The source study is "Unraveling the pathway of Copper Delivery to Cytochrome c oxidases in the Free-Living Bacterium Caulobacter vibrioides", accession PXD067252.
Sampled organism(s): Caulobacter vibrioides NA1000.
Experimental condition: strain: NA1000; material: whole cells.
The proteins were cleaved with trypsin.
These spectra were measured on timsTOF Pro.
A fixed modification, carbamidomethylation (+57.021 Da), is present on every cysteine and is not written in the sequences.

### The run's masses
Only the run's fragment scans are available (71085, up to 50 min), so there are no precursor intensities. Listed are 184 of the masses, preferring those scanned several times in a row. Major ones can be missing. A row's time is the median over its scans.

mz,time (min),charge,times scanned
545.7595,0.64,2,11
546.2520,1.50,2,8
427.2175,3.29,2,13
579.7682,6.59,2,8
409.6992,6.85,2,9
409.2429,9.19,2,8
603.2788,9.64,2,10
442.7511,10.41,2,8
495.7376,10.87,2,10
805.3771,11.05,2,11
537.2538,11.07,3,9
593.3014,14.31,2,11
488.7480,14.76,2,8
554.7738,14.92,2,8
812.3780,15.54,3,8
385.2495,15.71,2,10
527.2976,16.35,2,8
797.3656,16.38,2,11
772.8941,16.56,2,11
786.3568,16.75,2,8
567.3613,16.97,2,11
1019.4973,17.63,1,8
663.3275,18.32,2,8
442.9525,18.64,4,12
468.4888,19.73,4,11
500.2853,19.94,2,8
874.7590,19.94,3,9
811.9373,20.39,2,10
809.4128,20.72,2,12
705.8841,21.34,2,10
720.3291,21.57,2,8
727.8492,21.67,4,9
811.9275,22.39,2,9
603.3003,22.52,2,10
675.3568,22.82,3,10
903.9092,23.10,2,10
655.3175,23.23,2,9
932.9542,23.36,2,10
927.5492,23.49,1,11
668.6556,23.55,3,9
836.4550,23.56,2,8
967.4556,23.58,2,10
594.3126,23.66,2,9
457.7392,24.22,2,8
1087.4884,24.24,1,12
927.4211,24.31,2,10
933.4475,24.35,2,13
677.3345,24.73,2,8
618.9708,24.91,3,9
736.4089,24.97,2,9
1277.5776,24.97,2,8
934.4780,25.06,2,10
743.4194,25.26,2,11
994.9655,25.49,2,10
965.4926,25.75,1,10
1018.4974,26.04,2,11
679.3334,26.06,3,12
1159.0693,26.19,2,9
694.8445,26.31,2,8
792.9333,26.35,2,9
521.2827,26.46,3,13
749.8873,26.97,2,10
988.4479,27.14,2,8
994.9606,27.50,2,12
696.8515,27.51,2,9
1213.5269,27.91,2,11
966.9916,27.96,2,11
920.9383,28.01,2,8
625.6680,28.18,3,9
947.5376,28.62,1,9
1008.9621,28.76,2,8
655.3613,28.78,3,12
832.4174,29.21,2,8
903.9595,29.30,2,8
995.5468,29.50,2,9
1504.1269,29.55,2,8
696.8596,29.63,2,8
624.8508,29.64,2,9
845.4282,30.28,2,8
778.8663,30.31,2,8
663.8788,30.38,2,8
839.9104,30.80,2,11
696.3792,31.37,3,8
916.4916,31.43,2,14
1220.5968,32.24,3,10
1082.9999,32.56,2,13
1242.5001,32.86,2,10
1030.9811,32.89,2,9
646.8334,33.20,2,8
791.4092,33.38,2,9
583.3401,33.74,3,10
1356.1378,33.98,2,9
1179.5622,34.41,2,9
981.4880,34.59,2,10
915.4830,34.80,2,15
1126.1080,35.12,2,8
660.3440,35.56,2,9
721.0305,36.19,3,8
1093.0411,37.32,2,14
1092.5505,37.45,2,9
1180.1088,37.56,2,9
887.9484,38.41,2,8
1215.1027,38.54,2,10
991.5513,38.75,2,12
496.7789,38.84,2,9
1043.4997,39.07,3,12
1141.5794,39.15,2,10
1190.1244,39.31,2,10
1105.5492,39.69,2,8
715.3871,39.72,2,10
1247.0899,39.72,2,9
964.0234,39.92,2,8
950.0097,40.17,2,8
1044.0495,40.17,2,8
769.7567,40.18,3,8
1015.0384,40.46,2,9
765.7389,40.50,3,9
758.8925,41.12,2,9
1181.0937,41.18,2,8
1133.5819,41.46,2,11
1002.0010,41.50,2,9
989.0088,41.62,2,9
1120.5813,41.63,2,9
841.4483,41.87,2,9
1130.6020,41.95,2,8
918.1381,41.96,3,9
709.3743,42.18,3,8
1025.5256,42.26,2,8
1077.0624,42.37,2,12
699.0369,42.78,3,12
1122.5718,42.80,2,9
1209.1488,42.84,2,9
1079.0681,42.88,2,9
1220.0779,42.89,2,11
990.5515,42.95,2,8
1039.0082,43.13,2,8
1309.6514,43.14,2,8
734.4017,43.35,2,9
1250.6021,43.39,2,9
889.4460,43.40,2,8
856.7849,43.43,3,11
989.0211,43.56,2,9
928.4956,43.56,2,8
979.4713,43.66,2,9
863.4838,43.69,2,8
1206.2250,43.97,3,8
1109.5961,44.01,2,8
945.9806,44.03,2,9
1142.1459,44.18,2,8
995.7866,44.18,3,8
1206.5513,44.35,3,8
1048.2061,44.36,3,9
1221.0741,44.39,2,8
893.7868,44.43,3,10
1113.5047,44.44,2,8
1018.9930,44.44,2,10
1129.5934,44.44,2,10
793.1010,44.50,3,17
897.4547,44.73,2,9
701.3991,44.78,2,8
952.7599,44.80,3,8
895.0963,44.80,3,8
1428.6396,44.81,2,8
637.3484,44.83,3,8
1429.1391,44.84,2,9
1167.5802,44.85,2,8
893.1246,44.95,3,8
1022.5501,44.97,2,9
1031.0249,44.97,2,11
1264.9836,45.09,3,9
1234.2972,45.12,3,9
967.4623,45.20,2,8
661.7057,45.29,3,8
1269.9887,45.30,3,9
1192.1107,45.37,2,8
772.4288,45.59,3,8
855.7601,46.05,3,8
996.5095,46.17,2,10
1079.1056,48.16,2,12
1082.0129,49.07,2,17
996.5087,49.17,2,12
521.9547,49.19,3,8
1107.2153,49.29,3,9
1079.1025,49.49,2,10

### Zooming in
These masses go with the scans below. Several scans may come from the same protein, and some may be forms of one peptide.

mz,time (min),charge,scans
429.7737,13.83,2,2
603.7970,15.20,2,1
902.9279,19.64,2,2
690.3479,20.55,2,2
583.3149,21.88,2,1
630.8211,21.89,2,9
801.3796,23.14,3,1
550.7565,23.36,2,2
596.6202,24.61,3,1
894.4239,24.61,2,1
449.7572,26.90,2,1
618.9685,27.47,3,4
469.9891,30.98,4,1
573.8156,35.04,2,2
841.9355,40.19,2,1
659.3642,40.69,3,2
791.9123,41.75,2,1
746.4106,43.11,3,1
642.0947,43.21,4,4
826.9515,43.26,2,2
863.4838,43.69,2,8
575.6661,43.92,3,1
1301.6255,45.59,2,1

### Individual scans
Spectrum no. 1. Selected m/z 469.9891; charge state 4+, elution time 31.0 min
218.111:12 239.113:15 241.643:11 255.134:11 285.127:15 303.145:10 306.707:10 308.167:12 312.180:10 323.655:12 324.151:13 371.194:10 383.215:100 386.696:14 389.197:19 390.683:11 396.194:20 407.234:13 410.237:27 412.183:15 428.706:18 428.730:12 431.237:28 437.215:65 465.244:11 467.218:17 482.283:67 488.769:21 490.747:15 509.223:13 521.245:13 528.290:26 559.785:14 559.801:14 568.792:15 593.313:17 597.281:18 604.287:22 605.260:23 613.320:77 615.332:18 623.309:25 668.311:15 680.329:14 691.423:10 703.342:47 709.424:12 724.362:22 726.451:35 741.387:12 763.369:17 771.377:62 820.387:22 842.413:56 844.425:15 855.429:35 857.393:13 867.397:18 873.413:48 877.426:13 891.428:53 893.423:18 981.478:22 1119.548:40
Leading candidate: QGADLHVSTINQMVAHR
Est. probability: 0.90
Assigned peaks:
- b3-H2O, 239.113
- y4^2+, 241.643
- y2, 312.180
- y6^2+, 371.194
- y3, 383.215
- b8-NH3^2+, 396.194
- int ADLH, 437.215
- int DLHV, 465.244
- b5-H2O, 467.218
- y4, 482.283
- b11-H2O^2+, 559.785
- b11^2+, 568.792
- b6-H2O, 604.287
- b6-NH3, 605.260
- y5, 613.320
- b7-H2O, 703.342
- y6-NH3, 724.362
- y6, 741.387
- y7, 855.429
- b9-H2O, 891.428
- b11-NH3, 1119.548

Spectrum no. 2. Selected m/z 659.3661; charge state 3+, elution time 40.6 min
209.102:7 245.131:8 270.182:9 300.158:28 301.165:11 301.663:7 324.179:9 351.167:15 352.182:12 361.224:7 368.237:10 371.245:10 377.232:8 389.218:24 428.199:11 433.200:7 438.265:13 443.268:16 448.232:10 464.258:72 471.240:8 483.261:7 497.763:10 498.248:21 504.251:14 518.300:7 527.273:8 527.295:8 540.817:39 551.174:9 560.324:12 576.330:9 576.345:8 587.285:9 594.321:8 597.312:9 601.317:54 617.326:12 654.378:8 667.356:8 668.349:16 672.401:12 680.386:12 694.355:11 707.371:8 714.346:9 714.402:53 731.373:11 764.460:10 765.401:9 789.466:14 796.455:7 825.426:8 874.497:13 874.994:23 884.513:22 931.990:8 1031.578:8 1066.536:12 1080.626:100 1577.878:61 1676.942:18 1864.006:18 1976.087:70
Leading candidate: LDAVFAAHAPVAVLHFAAR
Est. probability: 0.99
Assigned peaks:
- int AH, 209.102
- int VAV, 270.182
- b3, 300.158
- y5^2+, 301.165
- int AVFA, 389.218
- y4, 464.258
- y10^2+, 540.817
- y11^2+, 576.345
- y5, 601.317
- b6, 617.326
- y13^2+, 680.386
- y6, 714.402
- y7-NH3, 796.455
- b8, 825.426
- y17^2+, 874.497
- y17^2+ isotope, 874.994
- y8, 884.513
- y18^2+, 931.990
- y10, 1080.626
- y15, 1577.878
- y16, 1676.942
- precursor, 1976.087

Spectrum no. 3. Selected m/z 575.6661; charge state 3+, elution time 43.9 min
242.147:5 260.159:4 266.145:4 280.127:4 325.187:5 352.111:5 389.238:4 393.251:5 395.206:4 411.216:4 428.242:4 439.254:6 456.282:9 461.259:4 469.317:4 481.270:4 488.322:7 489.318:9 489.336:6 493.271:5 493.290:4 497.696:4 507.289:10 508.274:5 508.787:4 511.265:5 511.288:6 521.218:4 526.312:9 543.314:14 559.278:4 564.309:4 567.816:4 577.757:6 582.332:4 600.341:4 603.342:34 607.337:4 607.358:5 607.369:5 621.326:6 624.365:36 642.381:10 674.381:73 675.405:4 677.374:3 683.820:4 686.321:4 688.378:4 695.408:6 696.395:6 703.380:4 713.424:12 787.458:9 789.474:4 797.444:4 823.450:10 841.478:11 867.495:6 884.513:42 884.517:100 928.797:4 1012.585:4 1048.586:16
Leading candidate: QLTLSVAQPIADVITR
Est. probability: 0.99
Assigned peaks:
- b2, 242.147
- b3-H2O, 325.187
- b4-NH3, 439.254
- b4, 456.282
- y4, 488.322
- b5, 543.314
- y5, 603.342
- b6-H2O, 624.365
- b6, 642.381
- y6, 674.381
- b7-H2O, 695.408
- b7-NH3, 696.395
- b7, 713.424
- y7, 787.458
- b8, 841.478
- y8-NH3, 867.495
- y8, 884.517
- y9, 1012.585

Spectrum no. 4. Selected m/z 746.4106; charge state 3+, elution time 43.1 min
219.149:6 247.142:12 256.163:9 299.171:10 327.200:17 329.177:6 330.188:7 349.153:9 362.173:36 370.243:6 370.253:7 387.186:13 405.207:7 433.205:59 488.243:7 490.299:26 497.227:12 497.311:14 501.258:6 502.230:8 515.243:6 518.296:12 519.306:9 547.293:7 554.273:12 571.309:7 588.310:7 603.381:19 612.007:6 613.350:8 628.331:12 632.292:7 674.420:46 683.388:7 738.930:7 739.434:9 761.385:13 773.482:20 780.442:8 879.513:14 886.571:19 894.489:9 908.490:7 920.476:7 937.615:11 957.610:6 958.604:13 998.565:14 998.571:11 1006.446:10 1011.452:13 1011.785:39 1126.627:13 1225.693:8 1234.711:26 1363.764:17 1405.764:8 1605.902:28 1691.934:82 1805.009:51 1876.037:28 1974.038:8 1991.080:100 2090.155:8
Leading candidate: FVDAISQIEGGYALVAITNKK
Est. probability: 0.99
Assigned peaks:
- a2, 219.149
- b2, 247.142
- int GGYA, 349.153
- b3, 362.173
- int DAIS, 387.186
- b4, 433.205
- y4, 490.299
- y5, 603.381
- y6, 674.420
- y14^2+, 738.930
- y14^2+ isotope, 739.434
- b7, 761.385
- y7, 773.482
- y8, 886.571
- y17-NH3^2+, 894.489
- y9, 957.610
- y12, 1234.711
- y13, 1363.764
- y16, 1691.934
- y17, 1805.009
- y18, 1876.037
- y19-NH3, 1974.038
- y19, 1991.080
- y20, 2090.155

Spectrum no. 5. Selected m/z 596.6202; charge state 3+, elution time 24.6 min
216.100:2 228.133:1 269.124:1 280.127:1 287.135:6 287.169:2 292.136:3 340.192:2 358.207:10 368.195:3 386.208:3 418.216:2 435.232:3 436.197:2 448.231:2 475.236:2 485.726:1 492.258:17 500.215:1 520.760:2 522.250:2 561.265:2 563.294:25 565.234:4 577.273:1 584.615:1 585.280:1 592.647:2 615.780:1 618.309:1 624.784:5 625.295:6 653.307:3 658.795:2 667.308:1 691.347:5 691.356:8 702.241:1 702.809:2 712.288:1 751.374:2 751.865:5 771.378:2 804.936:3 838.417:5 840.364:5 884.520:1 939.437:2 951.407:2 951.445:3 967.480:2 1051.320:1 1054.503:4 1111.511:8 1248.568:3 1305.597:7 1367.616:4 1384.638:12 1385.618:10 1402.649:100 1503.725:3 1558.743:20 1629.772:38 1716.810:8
Leading candidate: ASAGVPGHGSEFQAGPYR
Est. probability: 0.99
Assigned peaks:
- int SAG, 216.100
- int AGV, 228.133
- b4-H2O, 269.124
- b4, 287.135
- a5, 358.207
- b5-H2O, 368.195
- b5, 386.208
- y3-NH3, 418.216
- y3, 435.232
- int PGHGS, 436.197
- y4-NH3, 475.236
- y4, 492.258
- y5, 563.294
- int PGHGSE, 565.234
- y11-H2O^2+, 615.780
- y11^2+, 624.784
- y12^2+, 653.307
- y6, 691.356
- y14^2+, 751.374
- y7, 838.417
- y8, 967.480
- y9, 1054.503
- y10, 1111.511
- y11, 1248.568
- y12, 1305.597
- y13-H2O, 1384.638
- y13-NH3, 1385.618
- y13, 1402.649
- y15, 1558.743
- y16, 1629.772
- y17, 1716.810

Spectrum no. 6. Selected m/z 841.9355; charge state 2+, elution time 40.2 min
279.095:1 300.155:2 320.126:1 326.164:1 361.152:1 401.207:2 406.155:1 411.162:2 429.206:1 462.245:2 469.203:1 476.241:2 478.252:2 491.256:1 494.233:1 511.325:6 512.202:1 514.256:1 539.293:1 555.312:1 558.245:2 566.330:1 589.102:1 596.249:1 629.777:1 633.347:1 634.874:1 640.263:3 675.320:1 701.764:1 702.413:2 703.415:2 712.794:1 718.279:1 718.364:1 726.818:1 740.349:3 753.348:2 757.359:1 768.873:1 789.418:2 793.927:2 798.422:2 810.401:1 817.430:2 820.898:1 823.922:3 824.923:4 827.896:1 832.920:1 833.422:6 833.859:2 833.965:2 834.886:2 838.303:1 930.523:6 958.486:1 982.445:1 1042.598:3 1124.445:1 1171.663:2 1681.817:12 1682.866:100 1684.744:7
Leading candidate: SHGETGAIVELLTEAR
Est. probability: 0.90
Assigned peaks:
- b4, 411.162
- y4, 476.241
- b5, 512.202
- b7, 640.263
- y6, 702.413
- b8, 753.348
- y15-H2O^2+, 789.418
- y15^2+, 798.422
- precursor-H2O^2+, 832.920
- precursor-NH3^2+, 833.422
- y8, 930.523
- y11, 1171.663
- precursor, 1682.866

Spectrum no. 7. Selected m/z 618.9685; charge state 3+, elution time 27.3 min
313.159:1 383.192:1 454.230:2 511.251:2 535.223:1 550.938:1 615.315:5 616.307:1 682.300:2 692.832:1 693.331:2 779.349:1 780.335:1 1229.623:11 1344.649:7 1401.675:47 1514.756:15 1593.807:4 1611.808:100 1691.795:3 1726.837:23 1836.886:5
Leading candidate: unassigned

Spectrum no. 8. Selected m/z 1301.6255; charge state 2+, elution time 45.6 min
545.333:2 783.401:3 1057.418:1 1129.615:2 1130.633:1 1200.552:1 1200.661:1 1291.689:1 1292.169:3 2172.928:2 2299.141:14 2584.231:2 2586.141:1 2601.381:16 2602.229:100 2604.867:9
Leading candidate: DGMPCGPDNIMLTAGSQQALDLIGK
Est. probability: 0.90
Assigned peaks:
- y5, 545.333
- b10, 1057.418
- y11, 1129.615
- y12, 1200.661
- b21, 2172.928
- y22, 2299.141
- precursor, 2602.229

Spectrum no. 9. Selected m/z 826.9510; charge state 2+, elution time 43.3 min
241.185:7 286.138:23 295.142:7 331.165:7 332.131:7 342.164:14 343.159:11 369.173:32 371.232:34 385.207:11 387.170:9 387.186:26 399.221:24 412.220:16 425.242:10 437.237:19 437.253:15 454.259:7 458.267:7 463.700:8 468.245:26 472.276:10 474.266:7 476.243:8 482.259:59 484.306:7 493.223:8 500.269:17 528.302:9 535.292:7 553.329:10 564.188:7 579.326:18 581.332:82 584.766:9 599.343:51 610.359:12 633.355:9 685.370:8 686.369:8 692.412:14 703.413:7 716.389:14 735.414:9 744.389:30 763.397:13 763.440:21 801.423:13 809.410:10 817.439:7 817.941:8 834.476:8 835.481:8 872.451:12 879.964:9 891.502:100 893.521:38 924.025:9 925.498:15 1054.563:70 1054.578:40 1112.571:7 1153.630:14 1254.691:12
Leading candidate: LGDLTVYGAALYVAAR
Est. probability: 0.99
Assigned peaks:
- b3, 286.138
- int GDLT, 387.186
- b4, 399.221
- a5, 472.276
- b5-H2O, 482.259
- b5, 500.269
- y5, 579.326
- b6-H2O, 581.332
- b6, 599.343
- y6, 692.412
- b7-H2O, 744.389
- y7, 763.440
- b8-H2O, 801.423
- precursor-H2O^2+, 817.941
- y8, 834.476
- y8 isotope, 835.481
- b9-H2O, 872.451
- y9, 891.502
- y10, 1054.563
- y11, 1153.630
- y12, 1254.691

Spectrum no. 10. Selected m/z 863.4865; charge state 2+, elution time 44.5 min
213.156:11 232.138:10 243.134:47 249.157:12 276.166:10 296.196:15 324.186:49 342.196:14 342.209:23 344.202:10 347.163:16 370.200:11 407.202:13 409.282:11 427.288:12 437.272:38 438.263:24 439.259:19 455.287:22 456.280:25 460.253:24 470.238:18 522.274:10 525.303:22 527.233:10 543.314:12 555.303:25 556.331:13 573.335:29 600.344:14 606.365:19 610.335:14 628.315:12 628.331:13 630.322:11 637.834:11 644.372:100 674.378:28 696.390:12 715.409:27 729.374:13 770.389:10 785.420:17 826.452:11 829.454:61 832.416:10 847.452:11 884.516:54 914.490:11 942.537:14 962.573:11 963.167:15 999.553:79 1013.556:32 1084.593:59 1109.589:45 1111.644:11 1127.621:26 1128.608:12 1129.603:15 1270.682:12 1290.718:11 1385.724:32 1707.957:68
Against scan 3, the neutral mass is about 0.98 Da heavier. Shared peaks include that scan's b4, b5, y6 and y8. Shifted by that mass: that scan's y9 to 1013.556.
Leading candidate: QLTLSVAQ(deam)PIADVITR
Est. probability: 0.85
Assigned peaks:
- y2, 276.166
- b4-H2O, 438.263
- b4, 456.280
- b5-H2O, 525.303
- b5, 543.314
- y6, 674.378
- b7-NH3, 696.390
- y8, 884.516
- y9, 1013.556
- y10, 1084.593
- y12, 1270.682

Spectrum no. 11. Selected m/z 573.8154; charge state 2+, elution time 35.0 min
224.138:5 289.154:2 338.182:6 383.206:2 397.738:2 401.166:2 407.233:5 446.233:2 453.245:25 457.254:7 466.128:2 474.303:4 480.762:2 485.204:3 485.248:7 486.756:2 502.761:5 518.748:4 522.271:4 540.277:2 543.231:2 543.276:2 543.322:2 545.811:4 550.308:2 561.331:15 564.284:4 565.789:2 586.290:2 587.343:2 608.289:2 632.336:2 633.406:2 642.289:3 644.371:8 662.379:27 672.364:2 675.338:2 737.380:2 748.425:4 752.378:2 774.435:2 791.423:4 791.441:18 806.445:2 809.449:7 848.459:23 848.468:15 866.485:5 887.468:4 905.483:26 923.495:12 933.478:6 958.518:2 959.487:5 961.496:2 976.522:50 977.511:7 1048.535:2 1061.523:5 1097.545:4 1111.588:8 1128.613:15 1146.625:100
Leading candidate: none found

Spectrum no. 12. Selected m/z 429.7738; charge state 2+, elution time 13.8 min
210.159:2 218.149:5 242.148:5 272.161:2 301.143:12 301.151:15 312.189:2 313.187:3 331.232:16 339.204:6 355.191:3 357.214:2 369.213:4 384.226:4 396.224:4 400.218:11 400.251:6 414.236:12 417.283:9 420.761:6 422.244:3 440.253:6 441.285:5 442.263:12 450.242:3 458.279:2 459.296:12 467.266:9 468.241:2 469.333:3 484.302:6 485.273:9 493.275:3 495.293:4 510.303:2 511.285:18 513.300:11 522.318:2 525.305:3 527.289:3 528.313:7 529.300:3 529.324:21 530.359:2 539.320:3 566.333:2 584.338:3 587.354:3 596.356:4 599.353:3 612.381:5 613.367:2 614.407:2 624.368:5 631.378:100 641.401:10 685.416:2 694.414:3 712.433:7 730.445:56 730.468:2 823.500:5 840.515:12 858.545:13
Leading candidate: KVTAQLAK
Est. probability: 0.99
Assigned peaks:
- b2-H2O, 210.159
- y2, 218.149
- int QL, 242.148
- int VTA, 272.161
- int TAQ, 301.151
- b3-NH3, 312.189
- int AQL, 313.187
- y3, 331.232
- y7-NH3^2+, 357.214
- int AQLA, 384.226
- int VTAQ, 400.218
- b4, 400.251
- int TAQL, 414.236
- precursor-H2O^2+, 420.761
- y4-NH3, 442.263
- y4, 459.296
- b5-H2O, 510.303
- b5-NH3, 511.285
- y5-NH3, 513.300
- b5, 528.313
- y6-H2O, 613.367
- b6-NH3, 624.368
- y6, 631.378
- b6, 641.401
- b7-H2O, 694.414
- b7, 712.433
- y7, 730.445

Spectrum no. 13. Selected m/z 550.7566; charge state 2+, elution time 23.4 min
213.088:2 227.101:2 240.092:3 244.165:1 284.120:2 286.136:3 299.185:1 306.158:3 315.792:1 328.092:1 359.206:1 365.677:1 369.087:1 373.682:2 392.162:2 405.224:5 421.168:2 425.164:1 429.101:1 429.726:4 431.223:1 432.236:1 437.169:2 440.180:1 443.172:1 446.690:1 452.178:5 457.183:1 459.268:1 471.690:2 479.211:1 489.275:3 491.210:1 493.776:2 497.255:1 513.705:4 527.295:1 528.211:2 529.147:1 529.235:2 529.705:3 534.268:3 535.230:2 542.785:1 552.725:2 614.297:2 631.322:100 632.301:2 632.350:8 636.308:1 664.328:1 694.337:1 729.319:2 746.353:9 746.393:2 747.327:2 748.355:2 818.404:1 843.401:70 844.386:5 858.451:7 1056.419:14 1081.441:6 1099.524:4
Leading candidate: EGAPDPEVMR
Est. probability: 0.99
Assigned peaks:
- int PD, 213.088
- int PE, 227.101
- y2, 306.158
- y6^2+, 373.682
- y3, 405.224
- b5-H2O, 452.178
- y4, 534.268
- y5-NH3, 614.297
- y5, 631.322
- y6-NH3, 729.319
- y6, 746.353
- y7, 843.401

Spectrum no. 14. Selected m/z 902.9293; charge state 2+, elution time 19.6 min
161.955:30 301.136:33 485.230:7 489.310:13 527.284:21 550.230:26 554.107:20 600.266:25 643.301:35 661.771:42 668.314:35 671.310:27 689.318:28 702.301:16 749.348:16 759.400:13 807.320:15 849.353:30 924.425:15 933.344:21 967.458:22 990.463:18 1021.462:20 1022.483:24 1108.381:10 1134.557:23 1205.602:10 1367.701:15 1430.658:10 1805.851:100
Leading candidate: VAEQDGALPPDHAEAER
Est. probability: 0.90
Assigned peaks:
- int PDHAE, 550.230
- b6, 600.266
- b7, 671.310
- y13^2+, 689.318
- y8, 924.425
- y9, 1021.462
- y10, 1134.557
- y11, 1205.602
- b14, 1430.658

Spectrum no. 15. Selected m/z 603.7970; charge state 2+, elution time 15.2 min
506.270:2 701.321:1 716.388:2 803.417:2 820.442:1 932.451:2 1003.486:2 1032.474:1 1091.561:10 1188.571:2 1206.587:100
Leading candidate: DAAESARPYAR
Est. probability: 0.90
Assigned peaks:
- y4, 506.270
- b7, 701.321
- y6-NH3, 716.388
- y7-NH3, 803.417
- y7, 820.442
- y8-NH3, 932.451
- y9-NH3, 1003.486
- b10, 1032.474
- y10, 1091.561
- precursor, 1206.587

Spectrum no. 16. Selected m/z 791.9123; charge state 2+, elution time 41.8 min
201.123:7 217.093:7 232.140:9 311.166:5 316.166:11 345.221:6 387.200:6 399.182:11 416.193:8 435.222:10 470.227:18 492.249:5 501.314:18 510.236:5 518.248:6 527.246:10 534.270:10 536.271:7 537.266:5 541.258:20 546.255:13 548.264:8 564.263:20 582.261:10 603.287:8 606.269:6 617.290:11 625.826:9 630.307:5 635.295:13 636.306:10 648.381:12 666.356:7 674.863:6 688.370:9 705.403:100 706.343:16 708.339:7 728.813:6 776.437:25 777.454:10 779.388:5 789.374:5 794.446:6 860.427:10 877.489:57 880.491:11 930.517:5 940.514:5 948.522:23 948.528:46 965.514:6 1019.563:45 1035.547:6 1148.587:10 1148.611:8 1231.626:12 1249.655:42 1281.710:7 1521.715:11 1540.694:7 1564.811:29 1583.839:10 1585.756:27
Leading candidate: FSVTEAATAGFGVIGR
Est. probability: 0.99
Assigned peaks:
- int VT, 201.123
- b2-H2O, 217.093
- y2, 232.140
- b3-H2O, 316.166
- y3, 345.221
- b4, 435.222
- y5, 501.314
- a5, 536.271
- b5-H2O, 546.255
- b5, 564.263
- b6-H2O, 617.290
- b6, 635.295
- y6, 648.381
- y14-NH3^2+, 666.356
- y14^2+, 674.863
- y7-NH3, 688.370
- y7, 705.403
- b7, 706.343
- y8, 776.437
- b8-H2O, 789.374
- b9-H2O, 860.427
- y9, 877.489
- y10-H2O, 930.517
- y10, 948.528
- y11, 1019.563
- y12, 1148.611
- y13-H2O, 1231.626
- y13, 1249.655

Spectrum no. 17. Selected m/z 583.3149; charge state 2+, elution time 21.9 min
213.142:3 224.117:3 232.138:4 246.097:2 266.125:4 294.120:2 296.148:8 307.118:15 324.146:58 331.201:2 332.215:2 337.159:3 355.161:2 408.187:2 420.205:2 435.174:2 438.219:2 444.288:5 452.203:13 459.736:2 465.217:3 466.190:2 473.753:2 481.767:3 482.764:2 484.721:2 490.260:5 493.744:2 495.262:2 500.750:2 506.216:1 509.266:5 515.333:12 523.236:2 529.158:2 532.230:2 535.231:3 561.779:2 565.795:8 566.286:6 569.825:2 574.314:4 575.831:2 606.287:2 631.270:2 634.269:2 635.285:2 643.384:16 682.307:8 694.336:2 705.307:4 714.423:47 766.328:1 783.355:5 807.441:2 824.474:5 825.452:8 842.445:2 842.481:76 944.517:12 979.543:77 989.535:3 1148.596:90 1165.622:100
Leading candidate: WHQAQALVGR
Est. probability: 0.99
Assigned peaks:
- y2, 232.138
- int HQ, 266.125
- a2, 296.148
- b2, 324.146
- int HQA, 337.159
- b3-NH3, 435.174
- y4, 444.288
- b3, 452.203
- int HQAQ, 465.217
- y9-NH3^2+, 481.767
- b4-NH3, 506.216
- y5, 515.333
- b4, 523.236
- precursor-H2O^2+, 574.314
- b5-NH3, 634.269
- y6, 643.384
- b6-NH3, 705.307
- y7, 714.423
- y8-NH3, 825.452
- y8, 842.481
- y9, 979.543
- precursor, 1165.622

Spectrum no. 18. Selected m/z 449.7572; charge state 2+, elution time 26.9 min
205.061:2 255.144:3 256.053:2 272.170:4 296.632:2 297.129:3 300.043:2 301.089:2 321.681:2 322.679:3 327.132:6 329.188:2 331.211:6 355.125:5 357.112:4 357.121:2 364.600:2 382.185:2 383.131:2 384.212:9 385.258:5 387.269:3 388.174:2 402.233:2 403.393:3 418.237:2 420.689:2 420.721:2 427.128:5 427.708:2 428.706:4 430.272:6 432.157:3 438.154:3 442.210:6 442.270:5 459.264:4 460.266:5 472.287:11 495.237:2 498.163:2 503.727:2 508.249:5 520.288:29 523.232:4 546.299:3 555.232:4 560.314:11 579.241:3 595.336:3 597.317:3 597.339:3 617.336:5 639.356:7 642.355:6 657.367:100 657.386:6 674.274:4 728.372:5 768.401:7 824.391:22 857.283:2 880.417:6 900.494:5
Leading candidate: IQPTQGVR
Est. probability: 0.95
Assigned peaks:
- y6^2+, 329.188
- y3, 331.211
- y7-H2O^2+, 384.212
- y4, 459.264
- y5, 560.314
- y6-H2O, 639.356
- y6, 657.367
- y7-NH3, 768.401

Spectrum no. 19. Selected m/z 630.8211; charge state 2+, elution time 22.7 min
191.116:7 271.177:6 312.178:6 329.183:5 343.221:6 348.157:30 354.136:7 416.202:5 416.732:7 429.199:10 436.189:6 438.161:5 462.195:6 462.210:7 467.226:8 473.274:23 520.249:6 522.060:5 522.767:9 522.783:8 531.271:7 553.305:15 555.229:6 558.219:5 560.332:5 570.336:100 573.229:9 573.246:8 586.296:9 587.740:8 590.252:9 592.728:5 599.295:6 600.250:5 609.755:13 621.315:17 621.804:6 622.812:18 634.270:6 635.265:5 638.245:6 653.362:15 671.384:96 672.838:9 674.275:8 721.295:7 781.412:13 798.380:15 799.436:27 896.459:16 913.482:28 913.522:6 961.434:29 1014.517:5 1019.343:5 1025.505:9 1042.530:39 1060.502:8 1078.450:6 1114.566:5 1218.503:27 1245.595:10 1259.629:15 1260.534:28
Leading candidate: FAENQTPNAIR
Est. probability: 0.99
Assigned peaks:
- a2, 191.116
- y2-NH3, 271.177
- b3, 348.157
- b4, 462.195
- y4, 473.274
- y5-NH3, 553.305
- y5, 570.336
- b5-NH3, 573.229
- b5, 590.252
- precursor-H2O^2+, 621.804
- y6-H2O, 653.362
- y6, 671.384
- b6-NH3, 674.275
- y7, 799.436
- y8-NH3, 896.459
- y8, 913.482
- y9-NH3, 1025.505
- y9, 1042.530

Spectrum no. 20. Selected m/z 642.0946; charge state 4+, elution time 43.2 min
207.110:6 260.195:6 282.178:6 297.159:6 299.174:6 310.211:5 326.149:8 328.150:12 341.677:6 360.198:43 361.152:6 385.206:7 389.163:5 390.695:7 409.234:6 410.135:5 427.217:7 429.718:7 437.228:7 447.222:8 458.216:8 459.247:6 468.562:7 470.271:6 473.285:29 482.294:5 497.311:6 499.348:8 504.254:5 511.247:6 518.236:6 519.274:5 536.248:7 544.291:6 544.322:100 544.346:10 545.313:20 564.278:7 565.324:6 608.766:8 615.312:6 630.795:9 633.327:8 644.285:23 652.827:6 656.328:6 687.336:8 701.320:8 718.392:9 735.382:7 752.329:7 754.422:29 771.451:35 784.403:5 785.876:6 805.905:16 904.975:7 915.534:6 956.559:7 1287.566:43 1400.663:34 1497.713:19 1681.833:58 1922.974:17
Leading candidate: IGEWHEPETHAIPLAIQVALGQR
Est. probability: 0.99
Assigned peaks:
- int QVA, 299.174
- int PET, 328.150
- y3, 360.198
- y4, 473.285
- int PETHA, 536.248
- y5, 544.322
- b10^2+, 608.766
- b11^2+, 644.285
- b6, 752.329
- y7-NH3, 754.422
- y7, 771.451
- b14^2+, 805.905
- b11, 1287.566
- b12, 1400.663
- b13, 1497.713
- b15, 1681.833
- b17, 1922.974

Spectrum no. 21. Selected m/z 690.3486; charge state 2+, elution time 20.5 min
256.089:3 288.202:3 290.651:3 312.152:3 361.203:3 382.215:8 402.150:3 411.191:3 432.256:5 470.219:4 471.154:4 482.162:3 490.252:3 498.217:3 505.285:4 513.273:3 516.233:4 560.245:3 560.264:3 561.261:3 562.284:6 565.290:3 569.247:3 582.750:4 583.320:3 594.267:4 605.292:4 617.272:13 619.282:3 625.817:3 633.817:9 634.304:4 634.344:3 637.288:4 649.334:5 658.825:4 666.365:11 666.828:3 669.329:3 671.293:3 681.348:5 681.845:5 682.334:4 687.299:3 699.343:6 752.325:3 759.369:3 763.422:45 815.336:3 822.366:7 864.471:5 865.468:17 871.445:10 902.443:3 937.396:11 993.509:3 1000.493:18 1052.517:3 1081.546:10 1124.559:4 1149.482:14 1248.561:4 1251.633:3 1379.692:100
Leading candidate: LGESETPPHGLSR
Est. probability: 0.99
Assigned peaks:
- y7^2+, 382.215
- y4, 432.256
- b5-H2O, 498.217
- b5, 516.233
- y11^2+, 605.292
- b6, 617.272
- y12^2+, 633.817
- y6-NH3, 649.334
- y6, 666.365
- precursor-H2O^2+, 681.348
- precursor-NH3^2+, 681.845
- y7, 763.422
- y8, 864.471
- y9, 993.509
- precursor, 1379.692

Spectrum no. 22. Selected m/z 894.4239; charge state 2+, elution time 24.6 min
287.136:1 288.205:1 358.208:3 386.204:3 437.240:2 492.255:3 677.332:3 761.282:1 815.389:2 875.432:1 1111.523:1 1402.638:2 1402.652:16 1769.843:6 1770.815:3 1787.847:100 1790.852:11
Same neutral mass as scan 5, in a different charge state and at about the same time. The peaks in common include scan 5's b4, b5, y4, y10 and y13.
Leading candidate: ASAGVPGHGSEFQAGPYR
Est. probability: 0.90
Assigned peaks:
- b4, 287.136
- a5, 358.208
- b5, 386.204
- y4, 492.255
- b8, 677.332
- y16^2+, 815.389
- y10, 1111.523
- y13, 1402.652
- precursor, 1787.847

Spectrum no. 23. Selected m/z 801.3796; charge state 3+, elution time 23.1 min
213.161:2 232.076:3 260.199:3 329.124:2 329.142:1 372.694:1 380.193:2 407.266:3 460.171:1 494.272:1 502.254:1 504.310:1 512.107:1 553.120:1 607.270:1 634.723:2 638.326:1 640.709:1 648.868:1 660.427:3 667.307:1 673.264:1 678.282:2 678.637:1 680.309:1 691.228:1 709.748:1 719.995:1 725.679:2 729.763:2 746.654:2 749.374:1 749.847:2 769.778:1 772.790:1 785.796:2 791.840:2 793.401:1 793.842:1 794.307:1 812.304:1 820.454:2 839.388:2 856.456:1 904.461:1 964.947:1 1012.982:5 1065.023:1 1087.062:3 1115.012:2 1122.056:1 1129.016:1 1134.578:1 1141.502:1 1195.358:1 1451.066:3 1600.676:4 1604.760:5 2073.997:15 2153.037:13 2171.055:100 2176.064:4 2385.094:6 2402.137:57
Leading candidate: CAPPGNKPETSEENACRPFLK
Est. probability: 0.90
Assigned peaks:
- b2, 232.076
- y2, 260.199
- b3, 329.124
- y3, 407.266
- int SEEN, 460.171
- int PPGNK, 494.272
- y4, 504.310
- y5, 660.427
- y11-NH3^2+, 667.307
- int PETSEE, 673.264
- b15^2+, 791.840
- y6, 820.454
- y14^2+, 839.388
- y9, 1134.578
- y18, 2073.997
- y19-H2O, 2153.037
- y19, 2171.055
- precursor, 2402.137

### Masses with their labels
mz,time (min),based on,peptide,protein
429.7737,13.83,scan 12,KVTAQLAK,atpG
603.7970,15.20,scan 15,DAAESARPYAR,atpG
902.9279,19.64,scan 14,VAEQDGALPPDHAEAER,DUF2336 domain-containing protein (A0A0H3CBC6)
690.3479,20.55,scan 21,LGESETPPHGLSR,DUF2336 domain-containing protein (A0A0H3CBC6)
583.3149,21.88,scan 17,WHQAQALVGR,UDP-glucose 4-epimerase (A0A0H3CAI7)
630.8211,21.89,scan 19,FAENQTPNAIR,Aminotransferase class I family protein (A0A0H3C9C3)
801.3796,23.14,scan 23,CAPPGNKPETSEENACRPFLK,Type-5 uracil-DNA glycosylase (A0A0H3C7W0)
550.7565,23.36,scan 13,EGAPDPEVMR,Conserved transmembrane protein (A0A0H3C9N7)
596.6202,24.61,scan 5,ASAGVPGHGSEFQAGPYR,Type-5 uracil-DNA glycosylase (A0A0H3C7W0)
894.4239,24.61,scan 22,ASAGVPGHGSEFQAGPYR,Type-5 uracil-DNA glycosylase (A0A0H3C7W0)
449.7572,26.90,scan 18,IQPTQGVR,purF
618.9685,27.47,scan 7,not assigned,-
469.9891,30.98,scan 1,QGADLHVSTINQMVAHR,Aminotransferase class I family protein (A0A0H3C9C3)
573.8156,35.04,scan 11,not assigned,-
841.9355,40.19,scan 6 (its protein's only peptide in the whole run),SHGETGAIVELLTEAR,recO (rests on one peptide)
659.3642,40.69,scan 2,LDAVFAAHAPVAVLHFAAR,UDP-glucose 4-epimerase (A0A0H3CAI7)
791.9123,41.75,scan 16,FSVTEAATAGFGVIGR,Conserved transmembrane protein (A0A0H3C9N7)
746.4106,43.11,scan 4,FVDAISQIEGGYALVAITNKK,purF
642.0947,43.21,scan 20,IGEWHEPETHAIPLAIQVALGQR,UDP-glucose 4-epimerase (A0A0H3CAI7)
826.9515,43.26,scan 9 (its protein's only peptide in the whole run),LGDLTVYGAALYVAAR,MAPEG family membrane protein (A0A0H3C807) (rests on one peptide)
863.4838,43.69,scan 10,QLTLSVAQ(deam)PIADVITR,atpG
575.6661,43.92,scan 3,QLTLSVAQPIADVITR,atpG
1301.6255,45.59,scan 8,DGMPCGPDNIMLTAGSQQALDLIGK,Aminotransferase class I family protein (A0A0H3C9C3)

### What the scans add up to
- Scans 1, 8 and 19: 3 peptides of Aminotransferase class I family protein (CCNA_02244, A0A0H3C9C3). These scans cover residues 109-133, 292-308 and 387-397 of its 425 residues.
- Scans 2, 17 and 20: 3 peptides of UDP-glucose 4-epimerase (CCNA_02466, A0A0H3CAI7). These scans cover residues 58-76, 180-202 and 318-327 of its 327 residues.
- Scans 3, 10, 12 and 15: 3 peptides of ATP synthase gamma chain (atpG, B8H5I1). These scans cover residues 37-47, 123-130 and 147-162 of its 291 residues.
- Scans 4 and 18: 2 peptides of Amidophosphoribosyltransferase (purF, A0A0H3C8U0). These scans cover residues 174-194 and 341-348 of its 500 residues.
- Scans 5, 22 and 23: 2 peptides of Type-5 uracil-DNA glycosylase (CCNA_01618, A0A0H3C7W0). These scans cover residues 120-140 and 171-188 of its 225 residues.
- Scans 13 and 16: 2 peptides of Conserved transmembrane protein (CCNA_02680, A0A0H3C9N7). These scans cover residues 4-19 and 62-71 of its 312 residues.
- Scans 14 and 21: 2 peptides of DUF2336 domain-containing protein (CCNA_02720, A0A0H3CBC6). These scans cover residues 68-80 and 225-241 of its 362 residues.